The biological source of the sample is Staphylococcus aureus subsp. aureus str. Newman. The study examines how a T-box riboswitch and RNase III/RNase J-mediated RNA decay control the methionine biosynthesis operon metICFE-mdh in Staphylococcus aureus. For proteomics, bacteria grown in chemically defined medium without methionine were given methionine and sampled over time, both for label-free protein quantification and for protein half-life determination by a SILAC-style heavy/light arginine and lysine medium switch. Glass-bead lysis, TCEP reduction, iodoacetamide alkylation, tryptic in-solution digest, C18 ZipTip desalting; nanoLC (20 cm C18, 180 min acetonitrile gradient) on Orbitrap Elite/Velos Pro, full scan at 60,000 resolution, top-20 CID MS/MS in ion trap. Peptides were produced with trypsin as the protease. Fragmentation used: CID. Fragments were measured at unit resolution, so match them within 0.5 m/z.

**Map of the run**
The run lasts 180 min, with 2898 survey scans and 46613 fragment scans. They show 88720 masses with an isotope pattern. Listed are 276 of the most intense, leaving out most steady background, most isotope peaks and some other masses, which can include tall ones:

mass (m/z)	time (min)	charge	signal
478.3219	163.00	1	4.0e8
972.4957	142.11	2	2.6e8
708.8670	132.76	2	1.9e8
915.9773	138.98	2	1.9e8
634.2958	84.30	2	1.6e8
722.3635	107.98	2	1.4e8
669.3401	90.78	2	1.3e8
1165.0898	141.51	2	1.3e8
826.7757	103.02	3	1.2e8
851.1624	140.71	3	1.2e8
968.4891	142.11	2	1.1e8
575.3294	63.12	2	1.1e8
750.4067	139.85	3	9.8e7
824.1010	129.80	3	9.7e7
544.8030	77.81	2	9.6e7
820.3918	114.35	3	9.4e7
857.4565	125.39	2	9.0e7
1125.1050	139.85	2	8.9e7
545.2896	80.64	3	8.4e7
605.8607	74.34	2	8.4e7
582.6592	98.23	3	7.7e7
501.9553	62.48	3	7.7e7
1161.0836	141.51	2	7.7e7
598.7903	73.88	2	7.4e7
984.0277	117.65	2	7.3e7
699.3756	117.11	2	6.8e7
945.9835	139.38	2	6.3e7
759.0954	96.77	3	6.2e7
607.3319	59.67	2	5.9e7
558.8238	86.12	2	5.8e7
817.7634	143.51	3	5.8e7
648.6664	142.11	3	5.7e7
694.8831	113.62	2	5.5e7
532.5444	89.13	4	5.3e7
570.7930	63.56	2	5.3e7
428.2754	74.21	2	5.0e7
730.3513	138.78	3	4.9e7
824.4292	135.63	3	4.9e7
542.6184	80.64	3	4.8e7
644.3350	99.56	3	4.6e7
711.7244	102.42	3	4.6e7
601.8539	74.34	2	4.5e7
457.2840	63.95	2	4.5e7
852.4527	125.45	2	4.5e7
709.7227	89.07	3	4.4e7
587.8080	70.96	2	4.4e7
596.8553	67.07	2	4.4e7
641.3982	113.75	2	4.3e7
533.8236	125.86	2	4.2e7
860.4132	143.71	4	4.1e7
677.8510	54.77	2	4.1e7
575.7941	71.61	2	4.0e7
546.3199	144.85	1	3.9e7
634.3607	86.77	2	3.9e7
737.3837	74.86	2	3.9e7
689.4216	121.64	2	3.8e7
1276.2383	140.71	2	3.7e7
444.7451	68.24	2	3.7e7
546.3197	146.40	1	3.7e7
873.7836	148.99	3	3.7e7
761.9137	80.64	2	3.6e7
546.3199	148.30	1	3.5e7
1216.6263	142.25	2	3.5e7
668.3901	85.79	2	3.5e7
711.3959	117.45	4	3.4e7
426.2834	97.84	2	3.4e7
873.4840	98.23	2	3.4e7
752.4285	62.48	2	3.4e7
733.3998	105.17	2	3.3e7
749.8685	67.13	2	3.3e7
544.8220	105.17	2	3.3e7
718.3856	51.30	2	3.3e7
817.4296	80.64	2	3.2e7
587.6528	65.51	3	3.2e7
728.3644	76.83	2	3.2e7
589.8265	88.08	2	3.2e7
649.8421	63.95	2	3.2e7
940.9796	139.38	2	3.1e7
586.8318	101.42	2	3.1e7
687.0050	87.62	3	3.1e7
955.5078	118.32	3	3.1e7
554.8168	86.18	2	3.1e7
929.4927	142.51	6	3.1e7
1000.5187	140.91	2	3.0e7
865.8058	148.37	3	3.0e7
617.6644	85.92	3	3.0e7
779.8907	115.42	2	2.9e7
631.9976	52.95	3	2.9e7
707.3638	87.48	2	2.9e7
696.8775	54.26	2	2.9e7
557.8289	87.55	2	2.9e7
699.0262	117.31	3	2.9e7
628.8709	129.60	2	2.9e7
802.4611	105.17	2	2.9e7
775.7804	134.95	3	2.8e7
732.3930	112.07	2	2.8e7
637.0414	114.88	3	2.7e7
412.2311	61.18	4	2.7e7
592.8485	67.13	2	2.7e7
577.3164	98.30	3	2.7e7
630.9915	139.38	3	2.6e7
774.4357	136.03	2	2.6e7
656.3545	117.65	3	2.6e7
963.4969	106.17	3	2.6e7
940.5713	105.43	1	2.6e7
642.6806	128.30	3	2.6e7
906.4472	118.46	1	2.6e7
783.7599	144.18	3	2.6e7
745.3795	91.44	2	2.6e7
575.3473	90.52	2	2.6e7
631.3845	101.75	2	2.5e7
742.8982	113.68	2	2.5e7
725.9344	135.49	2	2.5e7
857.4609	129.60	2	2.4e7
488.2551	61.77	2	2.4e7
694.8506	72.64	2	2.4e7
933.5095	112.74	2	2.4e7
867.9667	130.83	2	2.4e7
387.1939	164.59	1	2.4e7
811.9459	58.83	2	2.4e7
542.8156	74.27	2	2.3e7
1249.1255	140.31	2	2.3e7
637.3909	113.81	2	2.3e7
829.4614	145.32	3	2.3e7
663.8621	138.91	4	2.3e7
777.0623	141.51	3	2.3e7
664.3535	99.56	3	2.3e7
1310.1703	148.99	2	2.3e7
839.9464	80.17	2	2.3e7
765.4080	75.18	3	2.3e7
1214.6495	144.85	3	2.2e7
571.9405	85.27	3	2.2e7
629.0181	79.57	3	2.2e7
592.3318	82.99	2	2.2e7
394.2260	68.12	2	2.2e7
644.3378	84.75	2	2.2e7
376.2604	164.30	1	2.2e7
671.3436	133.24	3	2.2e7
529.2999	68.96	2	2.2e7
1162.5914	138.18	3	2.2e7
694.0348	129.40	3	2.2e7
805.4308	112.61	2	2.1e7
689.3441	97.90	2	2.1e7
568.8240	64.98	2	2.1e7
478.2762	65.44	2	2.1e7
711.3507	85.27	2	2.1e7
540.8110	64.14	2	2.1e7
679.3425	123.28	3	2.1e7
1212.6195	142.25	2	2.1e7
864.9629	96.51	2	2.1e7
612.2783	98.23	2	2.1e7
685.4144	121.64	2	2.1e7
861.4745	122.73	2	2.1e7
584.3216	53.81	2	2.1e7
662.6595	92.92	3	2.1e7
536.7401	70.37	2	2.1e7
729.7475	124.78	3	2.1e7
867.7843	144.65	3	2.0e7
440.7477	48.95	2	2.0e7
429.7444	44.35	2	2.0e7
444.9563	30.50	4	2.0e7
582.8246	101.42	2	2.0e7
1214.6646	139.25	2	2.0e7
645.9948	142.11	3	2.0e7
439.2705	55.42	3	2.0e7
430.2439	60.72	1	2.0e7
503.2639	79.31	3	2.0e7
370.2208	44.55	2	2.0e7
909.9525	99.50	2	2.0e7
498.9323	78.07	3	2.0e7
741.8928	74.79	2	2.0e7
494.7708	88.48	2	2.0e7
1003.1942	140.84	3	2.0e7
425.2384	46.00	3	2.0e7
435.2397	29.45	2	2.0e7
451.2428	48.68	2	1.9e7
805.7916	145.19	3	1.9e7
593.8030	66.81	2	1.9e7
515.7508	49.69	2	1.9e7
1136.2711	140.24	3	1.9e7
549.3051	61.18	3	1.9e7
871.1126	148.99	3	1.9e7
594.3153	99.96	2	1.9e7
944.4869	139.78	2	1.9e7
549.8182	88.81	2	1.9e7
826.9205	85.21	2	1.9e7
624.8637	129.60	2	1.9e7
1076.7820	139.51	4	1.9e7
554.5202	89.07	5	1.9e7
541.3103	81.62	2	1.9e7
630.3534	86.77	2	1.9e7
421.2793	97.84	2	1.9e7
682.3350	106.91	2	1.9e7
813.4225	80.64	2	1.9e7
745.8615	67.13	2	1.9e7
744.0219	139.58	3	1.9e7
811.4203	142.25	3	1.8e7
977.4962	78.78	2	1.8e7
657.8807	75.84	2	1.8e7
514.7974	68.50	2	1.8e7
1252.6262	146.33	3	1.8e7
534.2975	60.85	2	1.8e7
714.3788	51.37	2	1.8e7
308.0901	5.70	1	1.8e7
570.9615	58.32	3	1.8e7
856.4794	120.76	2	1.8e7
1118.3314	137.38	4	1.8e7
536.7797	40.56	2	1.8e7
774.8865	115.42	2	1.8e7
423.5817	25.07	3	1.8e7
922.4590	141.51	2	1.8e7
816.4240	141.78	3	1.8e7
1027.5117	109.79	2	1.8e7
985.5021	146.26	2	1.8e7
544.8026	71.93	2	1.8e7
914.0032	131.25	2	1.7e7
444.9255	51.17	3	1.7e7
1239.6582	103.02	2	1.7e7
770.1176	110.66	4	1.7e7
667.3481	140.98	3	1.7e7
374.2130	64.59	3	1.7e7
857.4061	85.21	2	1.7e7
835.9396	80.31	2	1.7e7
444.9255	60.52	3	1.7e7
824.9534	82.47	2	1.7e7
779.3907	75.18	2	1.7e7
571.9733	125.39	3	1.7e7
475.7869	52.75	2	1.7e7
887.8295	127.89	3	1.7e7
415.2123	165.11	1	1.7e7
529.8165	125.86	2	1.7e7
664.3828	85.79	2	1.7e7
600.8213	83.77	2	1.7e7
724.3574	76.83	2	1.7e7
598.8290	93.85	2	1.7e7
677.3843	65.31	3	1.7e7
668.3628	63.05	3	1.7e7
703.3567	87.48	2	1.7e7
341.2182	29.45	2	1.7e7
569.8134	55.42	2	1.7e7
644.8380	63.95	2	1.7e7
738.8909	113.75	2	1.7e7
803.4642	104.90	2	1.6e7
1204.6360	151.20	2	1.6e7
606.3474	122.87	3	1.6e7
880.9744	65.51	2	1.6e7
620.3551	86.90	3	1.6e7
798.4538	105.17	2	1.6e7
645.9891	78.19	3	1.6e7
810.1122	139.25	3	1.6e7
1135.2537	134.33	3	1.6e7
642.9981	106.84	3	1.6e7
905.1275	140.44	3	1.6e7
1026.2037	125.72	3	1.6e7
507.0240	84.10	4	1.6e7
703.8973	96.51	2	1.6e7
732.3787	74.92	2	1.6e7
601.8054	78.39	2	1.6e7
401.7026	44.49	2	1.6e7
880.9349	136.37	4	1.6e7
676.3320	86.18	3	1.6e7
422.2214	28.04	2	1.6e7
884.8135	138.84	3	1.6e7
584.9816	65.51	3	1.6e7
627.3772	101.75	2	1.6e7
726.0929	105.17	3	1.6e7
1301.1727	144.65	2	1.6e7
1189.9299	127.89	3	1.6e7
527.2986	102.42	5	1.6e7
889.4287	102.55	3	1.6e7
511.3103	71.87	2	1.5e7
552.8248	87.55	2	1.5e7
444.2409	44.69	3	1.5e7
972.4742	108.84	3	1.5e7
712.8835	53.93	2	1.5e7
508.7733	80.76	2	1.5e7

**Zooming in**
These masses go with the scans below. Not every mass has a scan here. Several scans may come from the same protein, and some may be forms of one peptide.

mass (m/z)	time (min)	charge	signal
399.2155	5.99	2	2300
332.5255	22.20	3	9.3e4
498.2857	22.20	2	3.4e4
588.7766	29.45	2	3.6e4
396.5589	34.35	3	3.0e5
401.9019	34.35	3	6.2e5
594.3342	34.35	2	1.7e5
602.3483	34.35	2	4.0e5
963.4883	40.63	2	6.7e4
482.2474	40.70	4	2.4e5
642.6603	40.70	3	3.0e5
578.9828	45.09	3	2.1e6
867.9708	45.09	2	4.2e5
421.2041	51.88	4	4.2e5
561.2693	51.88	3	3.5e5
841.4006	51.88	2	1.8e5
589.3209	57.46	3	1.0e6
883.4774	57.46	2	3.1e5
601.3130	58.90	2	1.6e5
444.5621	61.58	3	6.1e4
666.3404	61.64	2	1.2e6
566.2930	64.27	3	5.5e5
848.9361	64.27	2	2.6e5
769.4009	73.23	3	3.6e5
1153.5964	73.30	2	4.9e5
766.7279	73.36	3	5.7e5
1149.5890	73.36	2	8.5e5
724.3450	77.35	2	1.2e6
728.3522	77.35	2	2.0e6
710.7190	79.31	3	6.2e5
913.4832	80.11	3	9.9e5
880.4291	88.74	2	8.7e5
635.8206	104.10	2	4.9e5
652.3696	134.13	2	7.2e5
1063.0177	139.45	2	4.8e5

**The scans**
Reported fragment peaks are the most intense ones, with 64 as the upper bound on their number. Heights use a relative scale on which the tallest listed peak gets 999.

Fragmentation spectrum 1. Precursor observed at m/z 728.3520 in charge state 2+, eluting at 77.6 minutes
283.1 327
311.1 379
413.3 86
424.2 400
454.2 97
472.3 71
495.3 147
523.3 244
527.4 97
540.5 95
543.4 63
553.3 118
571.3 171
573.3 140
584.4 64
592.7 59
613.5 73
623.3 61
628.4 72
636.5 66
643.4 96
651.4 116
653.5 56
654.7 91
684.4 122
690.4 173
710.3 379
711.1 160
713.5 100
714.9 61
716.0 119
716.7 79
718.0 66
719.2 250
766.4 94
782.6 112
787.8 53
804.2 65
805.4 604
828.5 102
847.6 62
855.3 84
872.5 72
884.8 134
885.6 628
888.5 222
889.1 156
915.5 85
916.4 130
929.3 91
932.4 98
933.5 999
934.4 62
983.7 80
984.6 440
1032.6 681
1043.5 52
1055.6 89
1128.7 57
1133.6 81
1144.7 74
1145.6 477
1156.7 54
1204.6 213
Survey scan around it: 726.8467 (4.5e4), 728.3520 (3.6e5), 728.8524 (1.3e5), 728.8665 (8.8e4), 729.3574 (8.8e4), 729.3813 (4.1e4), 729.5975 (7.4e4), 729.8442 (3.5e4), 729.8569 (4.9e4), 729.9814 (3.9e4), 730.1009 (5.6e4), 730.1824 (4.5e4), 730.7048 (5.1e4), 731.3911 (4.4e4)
Likeliest peptide: FYLVQDYNSGNK[Label:13C(6)15N(2)]
Confidence: 99%
Alternatives: none found
Protein: Bifunctional autolysin (atl, P0C5Z8)
Ion assignments: 413.3 y4; 527.4 y5; 690.4 y6; 805.4 y7; 933.5 y8; 1032.6 y9; 1145.6 y10; 573.3 y10++; 311.1 b2; 424.2 b3; 523.3 b4; 651.4 b5; 766.4 b6; 929.3 b7; 1043.5 b8; 916.4 y8-NH3; 1128.7 y10-NH3; 283.1 a2; 495.3 a4; 623.3 a5; 719.2 precursor-H2O++; 934.4 y8 M+1

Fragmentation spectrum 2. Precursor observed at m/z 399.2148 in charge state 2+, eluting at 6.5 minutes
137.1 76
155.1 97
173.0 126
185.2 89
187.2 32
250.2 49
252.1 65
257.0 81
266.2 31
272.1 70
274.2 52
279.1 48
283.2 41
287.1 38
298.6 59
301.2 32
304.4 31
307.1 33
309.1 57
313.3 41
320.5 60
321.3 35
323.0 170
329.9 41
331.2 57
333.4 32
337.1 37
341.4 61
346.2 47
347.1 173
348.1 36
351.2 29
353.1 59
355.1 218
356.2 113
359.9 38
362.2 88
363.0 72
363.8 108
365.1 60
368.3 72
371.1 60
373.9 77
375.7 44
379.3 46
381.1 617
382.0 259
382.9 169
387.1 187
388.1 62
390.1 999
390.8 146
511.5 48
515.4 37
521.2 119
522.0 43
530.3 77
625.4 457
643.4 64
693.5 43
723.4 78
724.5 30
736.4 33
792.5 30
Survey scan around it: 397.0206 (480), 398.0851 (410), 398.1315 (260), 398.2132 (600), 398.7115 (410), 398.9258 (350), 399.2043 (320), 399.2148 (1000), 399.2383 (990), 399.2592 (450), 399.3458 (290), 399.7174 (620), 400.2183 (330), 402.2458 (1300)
Likeliest peptide: ATNEVQK[Label:13C(6)15N(2)]
Confidence: 99%
Alternatives: none found
Protein: Bifunctional autolysin (atl, P0C5Z8)
Ion assignments: 155.1 y1; 283.2 y2; 625.4 y5; 363.8 y6++; 173.0 b2; 287.1 b3; 643.4 b6; 137.1 y1-H2O; 266.2 y2-NH3; 390.1 precursor-H2O++

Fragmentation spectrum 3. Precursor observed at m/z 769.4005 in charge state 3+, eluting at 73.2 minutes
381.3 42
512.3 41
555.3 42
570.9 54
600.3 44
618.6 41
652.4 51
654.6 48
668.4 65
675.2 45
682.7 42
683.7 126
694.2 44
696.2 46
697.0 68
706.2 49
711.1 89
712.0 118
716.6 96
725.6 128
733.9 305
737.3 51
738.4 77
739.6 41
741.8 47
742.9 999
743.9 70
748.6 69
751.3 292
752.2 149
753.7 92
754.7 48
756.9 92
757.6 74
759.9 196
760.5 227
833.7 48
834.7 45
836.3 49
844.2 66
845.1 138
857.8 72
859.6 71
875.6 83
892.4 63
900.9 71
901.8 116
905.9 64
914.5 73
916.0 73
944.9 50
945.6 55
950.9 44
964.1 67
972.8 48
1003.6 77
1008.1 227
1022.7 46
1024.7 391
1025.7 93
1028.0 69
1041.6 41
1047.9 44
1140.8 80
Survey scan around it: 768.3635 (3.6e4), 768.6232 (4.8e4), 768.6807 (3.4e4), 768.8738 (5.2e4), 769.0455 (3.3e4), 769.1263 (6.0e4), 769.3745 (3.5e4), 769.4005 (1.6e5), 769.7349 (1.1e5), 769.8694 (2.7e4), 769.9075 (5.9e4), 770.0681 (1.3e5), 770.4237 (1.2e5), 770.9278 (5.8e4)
Likeliest peptide: NPTQNISGTQVYQDPAIVQPK[Label:13C(6)15N(2)]
Confidence: 90%
Alternatives: none found
Protein: Bifunctional autolysin (atl, P0C5Z8)
Ion assignments: 760.5 y7; 875.6 y8; 1003.6 y9; 555.3 b5; 668.4 b6; 1041.6 b10; 1140.8 b11; 716.6 b13++

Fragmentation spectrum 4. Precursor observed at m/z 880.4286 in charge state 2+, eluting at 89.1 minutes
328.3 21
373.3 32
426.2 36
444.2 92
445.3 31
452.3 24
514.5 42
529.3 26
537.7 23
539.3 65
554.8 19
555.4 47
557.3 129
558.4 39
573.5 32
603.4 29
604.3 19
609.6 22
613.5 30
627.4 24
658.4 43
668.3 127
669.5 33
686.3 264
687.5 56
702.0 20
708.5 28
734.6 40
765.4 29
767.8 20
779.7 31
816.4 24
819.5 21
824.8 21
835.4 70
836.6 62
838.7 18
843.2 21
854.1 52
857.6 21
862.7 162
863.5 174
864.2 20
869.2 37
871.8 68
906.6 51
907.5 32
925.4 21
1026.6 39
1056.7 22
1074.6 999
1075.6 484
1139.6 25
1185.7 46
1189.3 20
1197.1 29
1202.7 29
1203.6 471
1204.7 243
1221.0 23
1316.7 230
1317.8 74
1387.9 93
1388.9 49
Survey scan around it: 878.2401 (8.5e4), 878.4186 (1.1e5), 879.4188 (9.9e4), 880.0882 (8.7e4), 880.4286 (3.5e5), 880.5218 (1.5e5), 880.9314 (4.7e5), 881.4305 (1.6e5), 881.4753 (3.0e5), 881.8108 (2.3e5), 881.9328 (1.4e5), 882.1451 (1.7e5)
Likeliest peptide: DSGLAIEPAATMAEGAQK
Confidence: 99%
Alternatives: none found
Protein: Succinate--CoA ligase [ADP-forming] subunit beta (sucC, A6QGE5)
Ion assignments: 603.4 y6; 835.4 y8; 906.6 y9; 1074.6 y11; 1203.6 y12; 1316.7 y13; 1387.9 y14; 373.3 b4; 444.2 b5; 557.3 b6; 686.3 b7; 925.4 b10; 1026.6 b11; 328.3 y3-H2O; 1185.7 y12-H2O; 426.2 b5-H2O; 539.3 b6-H2O; 668.3 b7-H2O; 765.4 b8-H2O; 1139.6 b12-H2O; 658.4 a7; 445.3 b5 M+1; 558.4 b6 M+1; 669.5 b7-H2O M+1; 687.5 b7 M+1; 1075.6 y11 M+1; 1204.7 y12 M+1; 1317.8 y13 M+1; 1388.9 y14 M+1

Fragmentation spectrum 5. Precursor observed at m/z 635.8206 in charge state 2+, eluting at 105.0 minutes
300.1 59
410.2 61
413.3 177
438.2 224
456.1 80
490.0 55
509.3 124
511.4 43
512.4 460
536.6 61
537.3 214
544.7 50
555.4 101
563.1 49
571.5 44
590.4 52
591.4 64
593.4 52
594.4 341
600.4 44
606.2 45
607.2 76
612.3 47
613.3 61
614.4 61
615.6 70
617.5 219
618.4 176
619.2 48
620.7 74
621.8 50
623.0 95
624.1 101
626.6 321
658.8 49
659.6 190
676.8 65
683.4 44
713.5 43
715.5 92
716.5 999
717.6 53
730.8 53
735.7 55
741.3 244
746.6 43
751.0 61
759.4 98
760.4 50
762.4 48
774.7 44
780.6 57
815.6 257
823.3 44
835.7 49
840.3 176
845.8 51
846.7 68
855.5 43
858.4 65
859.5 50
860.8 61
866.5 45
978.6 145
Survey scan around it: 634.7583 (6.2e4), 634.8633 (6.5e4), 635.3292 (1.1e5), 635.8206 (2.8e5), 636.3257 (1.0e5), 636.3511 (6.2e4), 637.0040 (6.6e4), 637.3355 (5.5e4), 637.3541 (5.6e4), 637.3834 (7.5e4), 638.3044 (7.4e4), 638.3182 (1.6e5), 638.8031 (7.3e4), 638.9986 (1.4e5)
Likeliest peptide: EYYVGFVIDR[Label:13C(6)15N(4)]
Confidence: 99%
Alternatives: none found
Protein: Succinate--CoA ligase [ADP-forming] subunit beta (sucC, A6QGE5)
Ion assignments: 413.3 y3; 512.4 y4; 659.6 y5; 716.5 y6; 815.6 y7; 978.6 y8; 456.1 b3; 555.4 b4; 612.3 b5; 759.4 b6; 858.4 b7; 438.2 b3-H2O; 537.3 b4-H2O; 594.4 b5-H2O; 741.3 b6-H2O; 626.6 precursor-H2O++; 717.6 y6 M+1; 760.4 b6 M+1

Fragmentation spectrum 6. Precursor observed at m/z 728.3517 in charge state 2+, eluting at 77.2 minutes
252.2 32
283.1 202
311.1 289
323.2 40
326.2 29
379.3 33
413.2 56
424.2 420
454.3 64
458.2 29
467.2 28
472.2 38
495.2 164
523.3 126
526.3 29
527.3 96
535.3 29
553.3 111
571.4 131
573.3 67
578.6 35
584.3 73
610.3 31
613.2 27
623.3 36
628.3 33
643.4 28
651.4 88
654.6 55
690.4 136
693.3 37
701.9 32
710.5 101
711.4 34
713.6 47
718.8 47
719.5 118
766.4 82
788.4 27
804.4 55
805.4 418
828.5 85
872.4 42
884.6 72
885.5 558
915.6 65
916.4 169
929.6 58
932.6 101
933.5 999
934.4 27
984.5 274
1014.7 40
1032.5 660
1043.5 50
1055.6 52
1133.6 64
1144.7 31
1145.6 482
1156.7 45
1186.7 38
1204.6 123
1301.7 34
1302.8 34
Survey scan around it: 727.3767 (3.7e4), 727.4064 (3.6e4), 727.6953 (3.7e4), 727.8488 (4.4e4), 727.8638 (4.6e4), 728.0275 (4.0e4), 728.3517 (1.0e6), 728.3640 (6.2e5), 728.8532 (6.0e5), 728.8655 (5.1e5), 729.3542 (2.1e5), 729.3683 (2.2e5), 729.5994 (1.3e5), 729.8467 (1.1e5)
The same precursor as scan 1 and at about the same time. Recurring here: that scan's y4, y5, y6, y7, y8, y9, y10 and y10++.
Likeliest peptide: FYLVQDYNSGNK[Label:13C(6)15N(2)]
Confidence: 99%
Alternatives: none found
Protein: Bifunctional autolysin (atl, P0C5Z8)
Ion assignments: 326.2 y3; 413.2 y4; 527.3 y5; 690.4 y6; 805.4 y7; 933.5 y8; 467.2 y8++; 1032.5 y9; 1145.6 y10; 573.3 y10++; 311.1 b2; 424.2 b3; 523.3 b4; 651.4 b5; 766.4 b6; 929.6 b7; 1043.5 b8; 1301.7 b11; 252.2 y2-NH3; 788.4 y7-NH3; 916.4 y8-NH3; 283.1 a2; 495.2 a4; 623.3 a5; 719.5 precursor-H2O++; 934.4 y8 M+1; 1302.8 b11 M+1

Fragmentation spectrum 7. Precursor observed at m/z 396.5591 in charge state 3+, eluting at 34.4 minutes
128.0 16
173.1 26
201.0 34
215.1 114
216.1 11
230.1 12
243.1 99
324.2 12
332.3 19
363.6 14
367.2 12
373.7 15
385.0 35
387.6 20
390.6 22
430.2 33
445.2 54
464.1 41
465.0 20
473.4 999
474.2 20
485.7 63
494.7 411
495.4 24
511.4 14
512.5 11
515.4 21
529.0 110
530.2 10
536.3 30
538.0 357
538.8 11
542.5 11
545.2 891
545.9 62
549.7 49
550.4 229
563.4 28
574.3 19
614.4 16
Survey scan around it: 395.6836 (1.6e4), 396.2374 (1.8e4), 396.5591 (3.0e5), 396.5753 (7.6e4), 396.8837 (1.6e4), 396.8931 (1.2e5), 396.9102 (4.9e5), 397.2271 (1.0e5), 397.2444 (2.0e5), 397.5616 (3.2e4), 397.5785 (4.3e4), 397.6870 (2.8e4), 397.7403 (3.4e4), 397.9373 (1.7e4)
Likeliest peptide: LEGTNVELGKK
Confidence: 99%
Alternatives: none found
Protein: Succinate--CoA ligase [ADP-forming] subunit beta (sucC, A6QGE5)
Ion assignments: 445.2 y4; 473.4 y9++; 538.0 y10++; 243.1 b2; 515.4 b5; 529.0 y10-H2O++; 215.1 a2

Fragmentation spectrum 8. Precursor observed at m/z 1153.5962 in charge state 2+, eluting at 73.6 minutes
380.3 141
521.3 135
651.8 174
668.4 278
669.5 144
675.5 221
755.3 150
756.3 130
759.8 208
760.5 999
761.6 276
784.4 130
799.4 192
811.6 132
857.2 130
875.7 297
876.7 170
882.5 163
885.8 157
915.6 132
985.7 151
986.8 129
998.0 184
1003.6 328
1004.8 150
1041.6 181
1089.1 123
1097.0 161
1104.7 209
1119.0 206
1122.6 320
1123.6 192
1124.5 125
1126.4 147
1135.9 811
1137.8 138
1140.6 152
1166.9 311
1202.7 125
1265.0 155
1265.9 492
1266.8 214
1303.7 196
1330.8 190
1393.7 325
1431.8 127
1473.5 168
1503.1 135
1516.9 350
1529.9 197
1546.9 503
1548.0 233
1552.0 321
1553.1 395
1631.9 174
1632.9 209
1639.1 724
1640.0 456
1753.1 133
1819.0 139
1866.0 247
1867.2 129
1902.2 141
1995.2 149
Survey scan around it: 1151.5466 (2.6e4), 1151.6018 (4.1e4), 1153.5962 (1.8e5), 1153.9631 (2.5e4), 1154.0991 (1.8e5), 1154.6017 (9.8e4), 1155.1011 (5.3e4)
Same neutral mass as scan 3, in a different charge state and at about the same time. Shared peaks include that scan's b6, b10, b11, y7, y8 and y9.
Likeliest peptide: NPTQNISGTQVYQDPAIVQPK[Label:13C(6)15N(2)]
Confidence: 99%
Alternatives: none found
Protein: Bifunctional autolysin (atl, P0C5Z8)
Ion assignments: 380.3 y3; 760.5 y7; 875.7 y8; 1003.6 y9; 1166.9 y10; 1265.9 y11; 1393.7 y12; 1552.0 y14; 1639.1 y15; 1866.0 y17; 998.0 y18++; 1097.0 y20++; 668.4 b6; 755.3 b7; 1041.6 b10; 1140.6 b11; 1303.7 b12; 1431.8 b13; 1546.9 b14; 985.7 y9-H2O; 1122.6 b11-H2O; 1529.9 b14-NH3; 784.4 a8; 669.5 b6 M+1; 761.6 y7 M+1; 876.7 y8 M+1; 1004.8 y9 M+1; 1123.6 b11-H2O M+1; 1266.8 y11 M+1; 1548.0 b14 M+1; 1640.0 y15 M+1

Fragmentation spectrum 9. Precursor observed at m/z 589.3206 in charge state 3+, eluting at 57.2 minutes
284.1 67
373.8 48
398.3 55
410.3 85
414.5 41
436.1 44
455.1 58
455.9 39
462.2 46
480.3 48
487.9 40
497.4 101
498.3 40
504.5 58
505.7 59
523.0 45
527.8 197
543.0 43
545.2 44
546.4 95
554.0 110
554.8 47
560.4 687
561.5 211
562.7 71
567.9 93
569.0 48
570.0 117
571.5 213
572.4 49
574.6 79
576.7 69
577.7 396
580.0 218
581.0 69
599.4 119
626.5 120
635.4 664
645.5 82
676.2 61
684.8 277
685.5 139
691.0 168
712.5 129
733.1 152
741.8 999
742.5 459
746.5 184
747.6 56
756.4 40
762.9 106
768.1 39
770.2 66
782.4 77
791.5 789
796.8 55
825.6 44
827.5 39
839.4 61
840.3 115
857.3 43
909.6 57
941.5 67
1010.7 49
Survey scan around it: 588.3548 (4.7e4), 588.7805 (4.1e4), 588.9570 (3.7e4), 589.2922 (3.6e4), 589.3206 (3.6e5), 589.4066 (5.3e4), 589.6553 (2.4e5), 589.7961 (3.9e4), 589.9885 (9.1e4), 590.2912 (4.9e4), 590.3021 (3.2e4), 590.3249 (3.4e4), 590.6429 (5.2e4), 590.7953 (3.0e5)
Likeliest peptide: SPVNVMQTYTVK[Label:13C(6)15N(2)]PGTK[Label:13C(6)15N(2)]
Confidence: 99%
Alternatives: none found
Protein: Bifunctional autolysin (atl, P0C5Z8)
Ion assignments: 410.3 y4; 546.4 y5; 645.5 y6; 746.5 y7; 909.6 y8; 1010.7 y9; 570.0 y10++; 635.4 y11++; 684.8 y12++; 741.8 y13++; 791.5 y14++; 840.3 y15++; 560.4 y15+++; 284.1 b3; 398.3 b4; 497.4 b5; 756.4 b7; 626.5 y11-H2O++; 733.1 y13-H2O++; 480.3 b5-NH3; 498.3 b5 M+1; 747.6 y7 M+1

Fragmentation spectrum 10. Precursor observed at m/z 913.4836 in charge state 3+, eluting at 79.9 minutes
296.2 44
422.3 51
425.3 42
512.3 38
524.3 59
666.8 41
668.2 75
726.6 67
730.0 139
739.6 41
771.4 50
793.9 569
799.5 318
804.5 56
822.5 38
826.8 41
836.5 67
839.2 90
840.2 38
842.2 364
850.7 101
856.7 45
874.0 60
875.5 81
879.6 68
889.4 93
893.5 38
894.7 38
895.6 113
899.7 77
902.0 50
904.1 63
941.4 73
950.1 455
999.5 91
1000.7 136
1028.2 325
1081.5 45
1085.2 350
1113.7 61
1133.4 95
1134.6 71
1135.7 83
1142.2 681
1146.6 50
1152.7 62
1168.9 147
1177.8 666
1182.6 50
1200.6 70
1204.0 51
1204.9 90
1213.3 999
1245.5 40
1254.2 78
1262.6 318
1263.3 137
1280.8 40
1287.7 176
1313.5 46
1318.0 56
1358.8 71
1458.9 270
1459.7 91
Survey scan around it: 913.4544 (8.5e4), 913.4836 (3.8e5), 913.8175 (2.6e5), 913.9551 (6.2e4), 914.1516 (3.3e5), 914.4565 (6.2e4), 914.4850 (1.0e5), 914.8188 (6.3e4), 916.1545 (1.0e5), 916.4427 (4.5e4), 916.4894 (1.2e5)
Likeliest peptide: LTVAANNGVAQIKPTNSGLYTTVYDK
Confidence: 99%
Alternatives: none found
Protein: Bifunctional autolysin (atl, P0C5Z8)
Ion assignments: 425.3 y3; 524.3 y4; 889.4 y7; 1146.6 y10; 1458.9 y13; 730.0 y13++; 793.9 y14++; 850.7 y15++; 950.1 y17++; 999.5 y18++; 1028.2 y19++; 1085.2 y20++; 1142.2 y21++; 1177.8 y22++; 1213.3 y23++; 1262.6 y24++; 842.2 y24+++; 1313.5 y25++; 1152.7 b12; 1280.8 b13; 296.2 b3-H2O; 822.5 b9-H2O; 893.5 b10-H2O; 1135.7 b12-NH3; 1287.7 b25-H2O++; 1133.4 y21-H2O++ or y21-NH3++; 1168.9 y22-H2O++ or y22-NH3++; 1459.7 y13 M+1

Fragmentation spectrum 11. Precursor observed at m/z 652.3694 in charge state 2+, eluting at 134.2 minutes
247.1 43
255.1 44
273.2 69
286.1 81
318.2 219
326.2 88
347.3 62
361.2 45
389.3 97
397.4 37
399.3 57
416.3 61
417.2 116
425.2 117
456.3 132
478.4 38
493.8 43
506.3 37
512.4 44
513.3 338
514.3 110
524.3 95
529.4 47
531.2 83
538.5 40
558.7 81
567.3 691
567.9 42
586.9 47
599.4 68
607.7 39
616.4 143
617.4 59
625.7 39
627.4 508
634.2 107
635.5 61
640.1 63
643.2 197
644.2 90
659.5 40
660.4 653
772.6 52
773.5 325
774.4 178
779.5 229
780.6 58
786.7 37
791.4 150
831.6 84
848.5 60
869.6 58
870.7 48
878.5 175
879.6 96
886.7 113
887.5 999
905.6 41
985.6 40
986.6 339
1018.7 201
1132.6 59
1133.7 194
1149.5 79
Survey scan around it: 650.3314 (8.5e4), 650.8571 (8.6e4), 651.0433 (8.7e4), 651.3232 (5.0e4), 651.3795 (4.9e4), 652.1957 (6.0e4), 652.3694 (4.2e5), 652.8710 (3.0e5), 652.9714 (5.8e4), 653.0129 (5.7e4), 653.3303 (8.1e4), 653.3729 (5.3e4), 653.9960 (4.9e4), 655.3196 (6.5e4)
Likeliest peptide: GIFVNIFGGIMK[Label:13C(6)15N(2)]
Confidence: 99%
Alternatives: none found
Protein: Succinate--CoA ligase [ADP-forming] subunit beta (sucC, A6QGE5)
Ion assignments: 286.1 y2; 456.3 y4; 513.3 y5; 660.4 y6; 773.5 y7; 887.5 y8; 986.6 y9; 493.8 y9++; 1133.7 y10; 567.3 y10++; 318.2 b3; 417.2 b4; 531.2 b5; 791.4 b7; 848.5 b8; 905.6 b9; 1018.7 b10; 1149.5 b11; 869.6 y8-H2O; 627.4 b6-NH3; 831.6 b8-NH3; 1132.6 b11-NH3; 389.3 a4; 616.4 a6

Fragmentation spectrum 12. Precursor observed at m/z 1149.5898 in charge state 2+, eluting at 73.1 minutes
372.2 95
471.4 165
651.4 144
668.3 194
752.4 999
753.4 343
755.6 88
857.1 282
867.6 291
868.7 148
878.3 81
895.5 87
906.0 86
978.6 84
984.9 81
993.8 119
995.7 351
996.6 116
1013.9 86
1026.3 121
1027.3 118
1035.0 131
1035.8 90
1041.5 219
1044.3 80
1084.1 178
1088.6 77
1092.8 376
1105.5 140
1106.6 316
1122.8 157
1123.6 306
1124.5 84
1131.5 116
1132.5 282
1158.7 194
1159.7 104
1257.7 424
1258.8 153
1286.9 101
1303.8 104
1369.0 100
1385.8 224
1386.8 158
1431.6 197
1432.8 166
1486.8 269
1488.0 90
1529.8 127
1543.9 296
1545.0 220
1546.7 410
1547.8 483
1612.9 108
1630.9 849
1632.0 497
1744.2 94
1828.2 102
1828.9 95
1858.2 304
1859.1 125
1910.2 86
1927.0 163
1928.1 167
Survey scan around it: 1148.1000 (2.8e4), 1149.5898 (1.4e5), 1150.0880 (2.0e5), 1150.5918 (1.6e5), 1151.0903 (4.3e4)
Against scan 8, this peptide measures about 8.01 Da lighter. The peaks in common include scan 8's b6, b10, b12, b13 and b14. Moved by the same mass: that scan's y3 to 372.2, y7 to 752.4, y8 to 867.6, y9 to 995.7, y10 to 1158.7.
Likeliest peptide: NPTQNISGTQVYQDPAIVQPK
Confidence: 99%
Alternatives: none found
Protein: Bifunctional autolysin (atl, P0C5Z8)
Ion assignments: 372.2 y3; 471.4 y4; 752.4 y7; 867.6 y8; 995.7 y9; 1158.7 y10; 1257.7 y11; 1385.8 y12; 1486.8 y13; 1543.9 y14; 1630.9 y15; 1858.2 y17; 993.8 y18++; 1044.3 y19++; 1092.8 y20++; 668.3 b6; 1041.5 b10; 1303.8 b12; 1431.6 b13; 1546.7 b14; 1927.0 b18; 978.6 y9-NH3; 1612.9 y15-H2O; 651.4 b6-NH3; 895.5 b9-H2O; 1123.6 b11-NH3; 1529.8 b14-NH3; 753.4 y7 M+1; 868.7 y8 M+1; 996.6 y9 M+1; 1124.5 b11-NH3 M+1; 1159.7 y10 M+1; 1258.8 y11 M+1; 1386.8 y12 M+1; 1545.0 y14 M+1; 1547.8 b14 M+1; 1632.0 y15 M+1; 1859.1 y17 M+1; 1928.1 b18 M+1

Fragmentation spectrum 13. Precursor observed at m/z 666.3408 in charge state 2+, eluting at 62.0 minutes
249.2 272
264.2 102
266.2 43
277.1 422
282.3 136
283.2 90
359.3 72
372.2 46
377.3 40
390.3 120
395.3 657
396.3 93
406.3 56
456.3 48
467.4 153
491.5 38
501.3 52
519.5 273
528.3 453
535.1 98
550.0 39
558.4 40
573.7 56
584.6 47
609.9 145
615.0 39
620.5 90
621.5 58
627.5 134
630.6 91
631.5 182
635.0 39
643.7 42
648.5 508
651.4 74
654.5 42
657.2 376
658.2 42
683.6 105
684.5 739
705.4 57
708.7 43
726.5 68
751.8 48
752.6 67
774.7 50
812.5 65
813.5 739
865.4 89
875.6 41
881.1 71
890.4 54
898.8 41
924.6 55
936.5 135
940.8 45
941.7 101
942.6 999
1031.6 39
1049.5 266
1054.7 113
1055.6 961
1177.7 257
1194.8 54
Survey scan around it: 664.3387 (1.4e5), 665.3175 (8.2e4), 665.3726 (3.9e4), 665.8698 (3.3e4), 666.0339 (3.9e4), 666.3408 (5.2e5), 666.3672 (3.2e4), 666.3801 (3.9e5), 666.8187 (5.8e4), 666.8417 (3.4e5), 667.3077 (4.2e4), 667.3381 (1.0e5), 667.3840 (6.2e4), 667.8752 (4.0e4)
Likeliest peptide: LYIEEGC[Carbamidomethyl]AIQK[Label:13C(6)15N(2)]
Confidence: 99%
Alternatives: none found
Protein: Succinate--CoA ligase [ADP-forming] subunit beta (sucC, A6QGE5)
Ion assignments: 467.4 y4; 627.5 y5; 684.5 y6; 813.5 y7; 942.6 y8; 1055.6 y9; 528.3 y9++; 609.9 y10++; 277.1 b2; 390.3 b3; 648.5 b5; 705.4 b6; 865.4 b7; 936.5 b8; 1049.5 b9; 1177.7 b10; 266.2 y2-NH3; 924.6 y8-H2O; 1031.6 b9-H2O; 249.2 a2; 491.5 a4; 620.5 a5; 519.5 b4 or y9-H2O++; 657.2 precursor-H2O++

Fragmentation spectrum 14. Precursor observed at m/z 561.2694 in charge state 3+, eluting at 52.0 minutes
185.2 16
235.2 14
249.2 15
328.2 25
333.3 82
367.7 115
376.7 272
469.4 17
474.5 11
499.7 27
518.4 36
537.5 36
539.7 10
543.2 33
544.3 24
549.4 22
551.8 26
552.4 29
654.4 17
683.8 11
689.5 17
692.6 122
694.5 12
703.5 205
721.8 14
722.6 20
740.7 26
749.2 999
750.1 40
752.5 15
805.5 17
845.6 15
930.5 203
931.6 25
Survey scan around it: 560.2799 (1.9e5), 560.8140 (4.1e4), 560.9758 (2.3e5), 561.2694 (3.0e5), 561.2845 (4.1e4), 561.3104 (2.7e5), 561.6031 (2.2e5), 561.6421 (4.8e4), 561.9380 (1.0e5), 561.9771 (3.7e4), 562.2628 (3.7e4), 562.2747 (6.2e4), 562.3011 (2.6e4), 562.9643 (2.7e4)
Likeliest peptide: YLGGTDHADPHGYLR[Label:13C(6)15N(4)]
Confidence: 99%
Alternatives: none found
Protein: Bifunctional autolysin (atl, P0C5Z8)
Ion assignments: 518.4 y4; 328.2 y5++; 376.7 y6++; 703.5 y13++; 930.5 b9; 692.6 b13++; 749.2 b14++; 740.7 b14-H2O++; 931.6 b9 M+1

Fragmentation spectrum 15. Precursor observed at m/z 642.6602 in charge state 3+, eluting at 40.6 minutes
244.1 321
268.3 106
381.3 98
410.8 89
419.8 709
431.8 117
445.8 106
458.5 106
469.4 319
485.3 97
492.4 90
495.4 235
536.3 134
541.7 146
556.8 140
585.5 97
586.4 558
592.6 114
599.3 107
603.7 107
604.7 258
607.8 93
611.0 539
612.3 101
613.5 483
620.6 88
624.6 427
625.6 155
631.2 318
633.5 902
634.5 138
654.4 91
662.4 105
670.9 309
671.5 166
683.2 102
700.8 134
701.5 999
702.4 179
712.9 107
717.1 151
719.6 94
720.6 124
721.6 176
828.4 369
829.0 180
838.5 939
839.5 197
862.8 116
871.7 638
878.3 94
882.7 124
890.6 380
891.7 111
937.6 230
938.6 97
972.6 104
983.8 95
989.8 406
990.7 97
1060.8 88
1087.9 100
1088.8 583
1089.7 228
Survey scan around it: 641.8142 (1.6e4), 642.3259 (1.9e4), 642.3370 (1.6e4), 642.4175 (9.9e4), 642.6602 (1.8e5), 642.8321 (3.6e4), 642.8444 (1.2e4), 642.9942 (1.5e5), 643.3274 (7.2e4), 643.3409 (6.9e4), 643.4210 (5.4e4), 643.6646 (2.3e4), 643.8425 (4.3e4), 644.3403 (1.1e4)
Likeliest peptide: NGVGR[Label:13C(6)15N(4)]PEGIVVHDTANDR[Label:13C(6)15N(4)]
Confidence: 99%
Alternatives: none found
Protein: Bifunctional autolysin (atl, P0C5Z8)
Ion assignments: 485.3 y4; 586.4 y5; 701.5 y6; 838.5 y7; 419.8 y7++; 937.6 y8; 469.4 y8++; 717.1 y13++; 828.4 y15++; 878.3 y16++; 720.6 b7; 890.6 b9; 445.8 b9++; 989.8 b10; 495.4 b10++; 1088.8 b11; 613.5 b12++; 670.9 b13++; 721.6 b14++; 871.7 b17++; 839.5 y7 M+1; 891.7 b9 M+1; 938.6 y8 M+1; 990.7 b10 M+1; 1089.7 b11 M+1

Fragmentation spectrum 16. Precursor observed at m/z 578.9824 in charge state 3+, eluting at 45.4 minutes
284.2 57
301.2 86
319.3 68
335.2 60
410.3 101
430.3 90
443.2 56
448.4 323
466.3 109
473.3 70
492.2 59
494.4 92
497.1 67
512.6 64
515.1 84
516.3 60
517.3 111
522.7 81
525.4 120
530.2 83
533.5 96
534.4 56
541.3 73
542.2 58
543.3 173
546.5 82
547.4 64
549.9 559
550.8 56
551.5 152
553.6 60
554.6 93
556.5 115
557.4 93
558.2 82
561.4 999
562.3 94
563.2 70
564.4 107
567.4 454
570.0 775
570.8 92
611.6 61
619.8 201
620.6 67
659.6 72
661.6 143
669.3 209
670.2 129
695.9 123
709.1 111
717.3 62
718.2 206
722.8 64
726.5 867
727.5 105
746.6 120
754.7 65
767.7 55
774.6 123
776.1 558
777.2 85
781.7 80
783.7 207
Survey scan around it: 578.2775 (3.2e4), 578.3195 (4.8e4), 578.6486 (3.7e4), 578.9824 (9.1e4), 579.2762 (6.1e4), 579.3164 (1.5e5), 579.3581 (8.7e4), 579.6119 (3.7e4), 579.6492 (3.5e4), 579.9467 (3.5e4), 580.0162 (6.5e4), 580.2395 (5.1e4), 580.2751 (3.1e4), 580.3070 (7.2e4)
Likeliest peptide: SPVNVNQSYSIK[Label:13C(6)15N(2)]PGTK[Label:13C(6)15N(2)]
Confidence: 99%
Alternatives: none found
Protein: a variant or close relative of Bifunctional autolysin (atl, P0C5Z8)
Ion assignments: 410.3 y4; 546.5 y5; 659.6 y6; 746.6 y7; 619.8 y11++; 669.3 y12++; 726.5 y13++; 776.1 y14++; 549.9 y15+++; 284.2 b3

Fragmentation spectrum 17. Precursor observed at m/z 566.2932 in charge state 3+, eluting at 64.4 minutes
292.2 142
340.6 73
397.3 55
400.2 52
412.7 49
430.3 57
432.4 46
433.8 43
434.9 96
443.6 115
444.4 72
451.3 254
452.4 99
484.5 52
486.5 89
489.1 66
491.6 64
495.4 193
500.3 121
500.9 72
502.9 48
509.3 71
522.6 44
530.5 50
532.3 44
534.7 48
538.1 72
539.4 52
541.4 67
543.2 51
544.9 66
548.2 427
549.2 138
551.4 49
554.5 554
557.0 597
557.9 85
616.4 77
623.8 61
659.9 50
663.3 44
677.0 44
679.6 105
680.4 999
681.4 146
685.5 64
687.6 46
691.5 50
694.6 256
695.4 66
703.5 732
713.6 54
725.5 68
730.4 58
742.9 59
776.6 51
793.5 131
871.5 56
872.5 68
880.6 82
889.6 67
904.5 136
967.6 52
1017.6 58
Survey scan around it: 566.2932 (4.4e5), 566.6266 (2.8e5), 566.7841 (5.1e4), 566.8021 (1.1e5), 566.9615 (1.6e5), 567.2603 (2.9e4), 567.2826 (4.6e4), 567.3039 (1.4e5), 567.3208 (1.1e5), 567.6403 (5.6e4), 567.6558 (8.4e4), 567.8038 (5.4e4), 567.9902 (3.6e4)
Likeliest peptide: YKPQVNSSINDYIR
Confidence: 99%
Alternatives: none found
Protein: Bifunctional autolysin (atl, P0C5Z8)
Ion assignments: 451.3 y3; 680.4 y5; 793.5 y6; 880.6 y7; 967.6 y8; 541.4 y9++; 703.5 y12++; 292.2 b2; 616.4 b5; 730.4 b6; 904.5 b8; 1017.6 b9; 509.3 b9++; 663.3 y5-NH3; 694.6 y12-H2O++; 500.3 b4-NH3 or b9-H2O++; 452.4 y3 M+1; 681.4 y5 M+1

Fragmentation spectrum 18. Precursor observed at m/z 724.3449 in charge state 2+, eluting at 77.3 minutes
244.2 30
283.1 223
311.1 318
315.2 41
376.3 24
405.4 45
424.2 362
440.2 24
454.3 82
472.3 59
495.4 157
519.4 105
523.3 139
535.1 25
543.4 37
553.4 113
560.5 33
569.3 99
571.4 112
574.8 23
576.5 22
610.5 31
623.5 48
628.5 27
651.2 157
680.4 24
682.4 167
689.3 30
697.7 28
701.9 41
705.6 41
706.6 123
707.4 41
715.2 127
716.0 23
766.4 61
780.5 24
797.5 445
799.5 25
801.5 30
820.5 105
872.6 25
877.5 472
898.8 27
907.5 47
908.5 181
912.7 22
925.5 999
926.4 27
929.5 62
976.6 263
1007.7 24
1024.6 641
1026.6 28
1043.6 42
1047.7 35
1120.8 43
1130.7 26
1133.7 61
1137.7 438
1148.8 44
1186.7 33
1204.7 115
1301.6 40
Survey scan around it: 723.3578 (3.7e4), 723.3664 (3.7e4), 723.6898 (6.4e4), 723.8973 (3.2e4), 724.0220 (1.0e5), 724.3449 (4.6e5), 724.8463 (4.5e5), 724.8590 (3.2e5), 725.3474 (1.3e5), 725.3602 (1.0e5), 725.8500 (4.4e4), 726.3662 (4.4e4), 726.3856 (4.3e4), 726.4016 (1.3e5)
Against scan 6, the neutral mass is about 8.01 Da lighter. The peaks in common include that scan's b2, b3, b4, b6, b7, b8 and b11. Shifted by that mass: scan 6's y4 to 405.4, y5 to 519.4, y6 to 682.4, y7 to 797.5, y8 to 925.5.
Likeliest peptide: FYLVQDYNSGNK
Confidence: 99%
Alternatives: none found
Protein: Bifunctional autolysin (atl, P0C5Z8)
Ion assignments: 405.4 y4; 519.4 y5; 682.4 y6; 797.5 y7; 925.5 y8; 1024.6 y9; 1137.7 y10; 569.3 y10++; 651.2 y11++; 311.1 b2; 424.2 b3; 523.3 b4; 766.4 b6; 929.5 b7; 1043.6 b8; 1130.7 b9; 1301.6 b11; 244.2 y2-NH3; 780.5 y7-NH3; 907.5 y8-H2O; 908.5 y8-NH3; 454.3 y8-H2O++; 1026.6 b8-NH3; 283.1 a2; 495.4 a4; 623.5 a5; 715.2 precursor-H2O++; 926.4 y8 M+1

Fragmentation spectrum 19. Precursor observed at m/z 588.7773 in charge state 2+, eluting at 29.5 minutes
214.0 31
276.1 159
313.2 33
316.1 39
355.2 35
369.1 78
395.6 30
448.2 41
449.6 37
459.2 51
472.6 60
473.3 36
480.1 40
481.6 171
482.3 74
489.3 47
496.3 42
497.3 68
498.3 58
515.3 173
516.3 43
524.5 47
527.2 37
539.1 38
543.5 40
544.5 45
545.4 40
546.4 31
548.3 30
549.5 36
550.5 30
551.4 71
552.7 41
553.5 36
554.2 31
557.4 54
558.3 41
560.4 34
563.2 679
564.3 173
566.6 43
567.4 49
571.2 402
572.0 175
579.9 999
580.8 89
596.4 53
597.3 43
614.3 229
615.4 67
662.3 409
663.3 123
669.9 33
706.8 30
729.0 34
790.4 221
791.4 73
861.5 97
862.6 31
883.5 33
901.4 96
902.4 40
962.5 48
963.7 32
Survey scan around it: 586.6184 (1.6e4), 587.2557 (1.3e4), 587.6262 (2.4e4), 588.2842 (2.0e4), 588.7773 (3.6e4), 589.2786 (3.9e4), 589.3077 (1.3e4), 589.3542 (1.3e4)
Likeliest peptide: VDTAQVN[Deamidated]GDTR
Confidence: 98%
Alternatives: none found
Protein: Bifunctional autolysin (atl, P0C5Z8)
Ion assignments: 276.1 y2; 448.2 y4; 563.2 y5; 662.3 y6; 790.4 y7; 861.5 y8; 962.5 y9; 481.6 y9++; 316.1 b3; 515.3 b5; 614.3 b6; 901.4 b9; 369.1 b4-H2O; 497.3 b5-H2O; 596.4 b6-H2O; 883.5 b9-H2O; 579.9 precursor-H2O++; 516.3 b5 M+1; 564.3 y5 M+1; 615.4 b6 M+1; 663.3 y6 M+1; 791.4 y7 M+1; 862.6 y8 M+1; 902.4 b9 M+1; 963.7 y9 M+1

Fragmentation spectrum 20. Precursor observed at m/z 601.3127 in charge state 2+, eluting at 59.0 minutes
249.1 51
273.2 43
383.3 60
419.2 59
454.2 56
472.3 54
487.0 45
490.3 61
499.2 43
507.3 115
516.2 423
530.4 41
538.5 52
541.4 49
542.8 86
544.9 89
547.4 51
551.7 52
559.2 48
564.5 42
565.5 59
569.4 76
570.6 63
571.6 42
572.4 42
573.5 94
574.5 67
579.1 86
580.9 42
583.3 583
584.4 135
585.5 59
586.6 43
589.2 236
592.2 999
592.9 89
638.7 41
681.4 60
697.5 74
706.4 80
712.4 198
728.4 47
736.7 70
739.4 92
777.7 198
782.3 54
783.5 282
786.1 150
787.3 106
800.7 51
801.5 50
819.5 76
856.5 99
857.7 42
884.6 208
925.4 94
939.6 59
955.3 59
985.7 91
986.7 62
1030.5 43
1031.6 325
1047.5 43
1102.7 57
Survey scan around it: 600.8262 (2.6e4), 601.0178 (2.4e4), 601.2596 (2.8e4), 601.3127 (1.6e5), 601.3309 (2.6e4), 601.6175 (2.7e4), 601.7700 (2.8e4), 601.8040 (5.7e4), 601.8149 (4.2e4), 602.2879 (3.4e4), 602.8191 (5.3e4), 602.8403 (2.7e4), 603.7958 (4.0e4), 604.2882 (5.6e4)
Likeliest peptide: VAFTAEEAVEK[Label:13C(6)15N(2)]
Confidence: 99%
Alternatives: none found
Protein: Succinate--CoA ligase [ADP-forming] subunit beta (sucC, A6QGE5)
Ion assignments: 383.3 y3; 583.3 y5; 712.4 y6; 783.5 y7; 884.6 y8; 1031.6 y9; 516.2 y9++; 1102.7 y10; 419.2 b4; 490.3 b5; 819.5 b8; 1047.5 b10; 565.5 y5-H2O; 507.3 y9-H2O++; 542.8 y10-H2O++; 472.3 b5-H2O; 592.2 precursor-H2O++; 584.4 y5 M+1

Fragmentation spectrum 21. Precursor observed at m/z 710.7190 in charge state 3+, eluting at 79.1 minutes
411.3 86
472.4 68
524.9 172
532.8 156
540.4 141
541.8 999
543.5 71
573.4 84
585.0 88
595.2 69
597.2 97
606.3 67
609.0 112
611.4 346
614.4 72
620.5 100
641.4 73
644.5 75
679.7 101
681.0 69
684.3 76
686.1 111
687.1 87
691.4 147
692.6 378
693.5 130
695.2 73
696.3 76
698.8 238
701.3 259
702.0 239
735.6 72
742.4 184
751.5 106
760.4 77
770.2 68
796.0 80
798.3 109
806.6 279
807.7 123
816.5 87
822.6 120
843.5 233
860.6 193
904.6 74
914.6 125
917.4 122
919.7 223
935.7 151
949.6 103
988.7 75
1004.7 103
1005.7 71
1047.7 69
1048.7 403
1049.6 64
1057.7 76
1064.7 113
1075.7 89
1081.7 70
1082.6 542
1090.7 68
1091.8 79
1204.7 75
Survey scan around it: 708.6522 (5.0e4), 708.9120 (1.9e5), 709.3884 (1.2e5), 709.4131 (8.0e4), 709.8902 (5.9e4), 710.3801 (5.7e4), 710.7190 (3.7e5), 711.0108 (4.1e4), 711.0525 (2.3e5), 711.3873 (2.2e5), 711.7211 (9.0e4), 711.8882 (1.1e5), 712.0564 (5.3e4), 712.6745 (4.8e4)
Likeliest peptide: ILK[Label:13C(6)15N(2)]DSGLAIEPAATMAEGAQK[Label:13C(6)15N(2)]
Confidence: 99%
Alternatives: none found
Protein: Succinate--CoA ligase [ADP-forming] subunit beta (sucC, A6QGE5)
Ion assignments: 411.3 y4; 540.4 y5; 611.4 y6; 742.4 y7; 843.5 y8; 914.6 y9; 1082.6 y11; 541.8 y11++; 606.3 y12++; 735.6 b7; 806.6 b8; 919.7 b9; 1048.7 b10; 524.9 b10++; 573.4 b11++; 609.0 b12++; 644.5 b13++; 695.2 b14++; 760.4 b15++; 796.0 b16++; 860.6 b17++; 988.7 b20++; 532.8 y11-H2O++; 686.1 b14-H2O++; 751.5 b15-H2O++; 807.7 b8 M+1; 1049.6 b10 M+1

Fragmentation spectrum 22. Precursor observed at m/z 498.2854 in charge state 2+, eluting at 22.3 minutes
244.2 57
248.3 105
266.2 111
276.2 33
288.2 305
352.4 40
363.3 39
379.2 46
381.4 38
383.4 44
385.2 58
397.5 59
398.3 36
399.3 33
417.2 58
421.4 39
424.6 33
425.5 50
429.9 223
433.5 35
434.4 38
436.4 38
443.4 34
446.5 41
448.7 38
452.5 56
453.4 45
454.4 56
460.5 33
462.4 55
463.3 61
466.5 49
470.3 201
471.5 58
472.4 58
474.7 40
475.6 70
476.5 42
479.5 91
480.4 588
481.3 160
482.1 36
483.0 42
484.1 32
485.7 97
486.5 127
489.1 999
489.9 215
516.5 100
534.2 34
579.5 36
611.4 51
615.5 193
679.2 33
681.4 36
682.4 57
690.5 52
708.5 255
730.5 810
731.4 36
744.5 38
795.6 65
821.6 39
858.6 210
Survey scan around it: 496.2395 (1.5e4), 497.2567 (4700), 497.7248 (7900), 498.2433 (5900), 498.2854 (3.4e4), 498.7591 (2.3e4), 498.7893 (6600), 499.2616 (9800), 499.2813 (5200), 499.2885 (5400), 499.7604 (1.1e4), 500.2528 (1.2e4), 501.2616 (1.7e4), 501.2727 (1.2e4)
Likeliest peptide: HKDVVELR
Confidence: 99%
Alternatives: none found
Protein: Succinate--CoA ligase [ADP-forming] subunit beta (sucC, A6QGE5)
Ion assignments: 288.2 y2; 417.2 y3; 516.5 y4; 615.5 y5; 730.5 y6; 858.6 y7; 429.9 y7++; 266.2 b2; 381.4 b3; 480.4 b4; 579.5 b5; 708.5 b6; 821.6 b7; 248.3 b2-H2O; 363.3 b3-H2O; 463.3 b4-NH3; 690.5 b6-H2O; 489.1 precursor-H2O++; 481.3 b4 M+1; 731.4 y6 M+1

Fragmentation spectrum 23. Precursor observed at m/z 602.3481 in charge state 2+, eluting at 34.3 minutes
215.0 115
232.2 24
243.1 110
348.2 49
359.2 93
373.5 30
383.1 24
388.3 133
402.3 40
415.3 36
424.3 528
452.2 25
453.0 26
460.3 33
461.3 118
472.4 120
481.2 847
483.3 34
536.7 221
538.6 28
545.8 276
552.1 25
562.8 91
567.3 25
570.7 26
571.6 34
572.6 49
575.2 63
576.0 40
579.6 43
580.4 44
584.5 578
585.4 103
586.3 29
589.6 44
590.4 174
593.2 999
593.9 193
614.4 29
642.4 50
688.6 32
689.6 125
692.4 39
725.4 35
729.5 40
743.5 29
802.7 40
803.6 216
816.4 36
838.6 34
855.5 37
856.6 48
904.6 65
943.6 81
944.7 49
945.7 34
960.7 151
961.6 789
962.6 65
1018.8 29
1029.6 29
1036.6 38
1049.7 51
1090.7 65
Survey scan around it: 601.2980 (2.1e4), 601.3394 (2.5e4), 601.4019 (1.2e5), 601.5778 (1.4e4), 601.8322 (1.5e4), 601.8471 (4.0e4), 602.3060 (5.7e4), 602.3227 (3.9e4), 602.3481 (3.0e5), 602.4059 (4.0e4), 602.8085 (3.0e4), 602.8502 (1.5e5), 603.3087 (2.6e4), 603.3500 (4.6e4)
Against scan 7, the neutral mass is about 16.03 Da heavier. The peaks in common include scan 7's b2. Shifted by that mass, divided by the ion's charge: scan 7's y4 to 461.3, y9++ to 481.2, y10++ to 545.8.
Likeliest peptide: LEGTNVELGK[Label:13C(6)15N(2)]K[Label:13C(6)15N(2)]
Confidence: 99%
Alternatives: none found
Protein: Succinate--CoA ligase [ADP-forming] subunit beta (sucC, A6QGE5)
Ion assignments: 348.2 y3; 461.3 y4; 590.4 y5; 689.6 y6; 803.6 y7; 402.3 y7++; 904.6 y8; 453.0 y8++; 961.6 y9; 481.2 y9++; 1090.7 y10; 545.8 y10++; 243.1 b2; 614.4 b6; 743.5 b7; 856.6 b8; 1049.7 b10; 943.6 y9-H2O; 472.4 y9-H2O++; 725.4 b7-H2O; 215.0 a2; 593.2 precursor-H2O++; 944.7 y9-H2O M+1; 962.6 y9 M+1

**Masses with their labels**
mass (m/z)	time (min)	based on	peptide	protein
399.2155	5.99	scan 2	ATNEVQK[Label:13C(6)15N(2)]	atl
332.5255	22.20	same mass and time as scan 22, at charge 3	HKDVVELR	sucC
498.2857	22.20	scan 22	HKDVVELR	sucC
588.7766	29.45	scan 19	VDTAQVN[Deamidated]GDTR	atl
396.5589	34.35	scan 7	LEGTNVELGKK	sucC
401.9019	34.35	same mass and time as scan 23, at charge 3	LEGTNVELGK[Label:13C(6)15N(2)]K[Label:13C(6)15N(2)]	sucC
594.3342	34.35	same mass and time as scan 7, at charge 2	LEGTNVELGKK	sucC
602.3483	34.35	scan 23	LEGTNVELGK[Label:13C(6)15N(2)]K[Label:13C(6)15N(2)]	sucC
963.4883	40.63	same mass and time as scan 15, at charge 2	NGVGR[Label:13C(6)15N(4)]PEGIVVHDTANDR[Label:13C(6)15N(4)]	atl
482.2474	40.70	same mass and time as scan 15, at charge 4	NGVGR[Label:13C(6)15N(4)]PEGIVVHDTANDR[Label:13C(6)15N(4)]	atl
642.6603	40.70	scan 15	NGVGR[Label:13C(6)15N(4)]PEGIVVHDTANDR[Label:13C(6)15N(4)]	atl
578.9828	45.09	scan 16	SPVNVNQSYSIK[Label:13C(6)15N(2)]PGTK[Label:13C(6)15N(2)]	a variant or close relative of atl
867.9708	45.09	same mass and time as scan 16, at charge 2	SPVNVNQSYSIK[Label:13C(6)15N(2)]PGTK[Label:13C(6)15N(2)]	a variant or close relative of atl
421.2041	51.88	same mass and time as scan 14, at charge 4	YLGGTDHADPHGYLR[Label:13C(6)15N(4)]	atl
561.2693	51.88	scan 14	YLGGTDHADPHGYLR[Label:13C(6)15N(4)]	atl
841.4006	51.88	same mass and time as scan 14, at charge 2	YLGGTDHADPHGYLR[Label:13C(6)15N(4)]	atl
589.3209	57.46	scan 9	SPVNVMQTYTVK[Label:13C(6)15N(2)]PGTK[Label:13C(6)15N(2)]	atl
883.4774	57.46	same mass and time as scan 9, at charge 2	SPVNVMQTYTVK[Label:13C(6)15N(2)]PGTK[Label:13C(6)15N(2)]	atl
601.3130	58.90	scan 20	VAFTAEEAVEK[Label:13C(6)15N(2)]	sucC
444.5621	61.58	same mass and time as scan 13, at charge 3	LYIEEGC[Carbamidomethyl]AIQK[Label:13C(6)15N(2)]	sucC
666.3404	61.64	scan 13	LYIEEGC[Carbamidomethyl]AIQK[Label:13C(6)15N(2)]	sucC
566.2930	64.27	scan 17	YKPQVNSSINDYIR	atl
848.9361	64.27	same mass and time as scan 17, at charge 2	YKPQVNSSINDYIR	atl
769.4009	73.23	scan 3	NPTQNISGTQVYQDPAIVQPK[Label:13C(6)15N(2)]	atl
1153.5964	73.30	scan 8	NPTQNISGTQVYQDPAIVQPK[Label:13C(6)15N(2)]	atl
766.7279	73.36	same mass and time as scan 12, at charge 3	NPTQNISGTQVYQDPAIVQPK	atl
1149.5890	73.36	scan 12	NPTQNISGTQVYQDPAIVQPK	atl
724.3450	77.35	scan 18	FYLVQDYNSGNK	atl
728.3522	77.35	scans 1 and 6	FYLVQDYNSGNK[Label:13C(6)15N(2)]	atl
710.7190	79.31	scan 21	ILK[Label:13C(6)15N(2)]DSGLAIEPAATMAEGAQK[Label:13C(6)15N(2)]	sucC
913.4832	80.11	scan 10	LTVAANNGVAQIKPTNSGLYTTVYDK	atl
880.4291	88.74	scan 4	DSGLAIEPAATMAEGAQK	sucC
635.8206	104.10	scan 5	EYYVGFVIDR[Label:13C(6)15N(4)]	sucC
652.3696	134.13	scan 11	GIFVNIFGGIMK[Label:13C(6)15N(2)]	sucC
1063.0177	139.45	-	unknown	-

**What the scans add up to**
- Scans 1, 2, 3, 6, 8, 9, 10, 12, 14, 15, 16, 17, 18 and 19: 10 peptides of Bifunctional autolysin (atl, P0C5Z8) or of its close relatives.
- Scans 4, 5, 7, 11, 13, 20, 21, 22 and 23: 8 peptides of Succinate--CoA ligase [ADP-forming] subunit beta (sucC, A6QGE5). These scans cover residues 24-34, 96-116, 226-233, 313-324 and 349-380 of its 388 residues.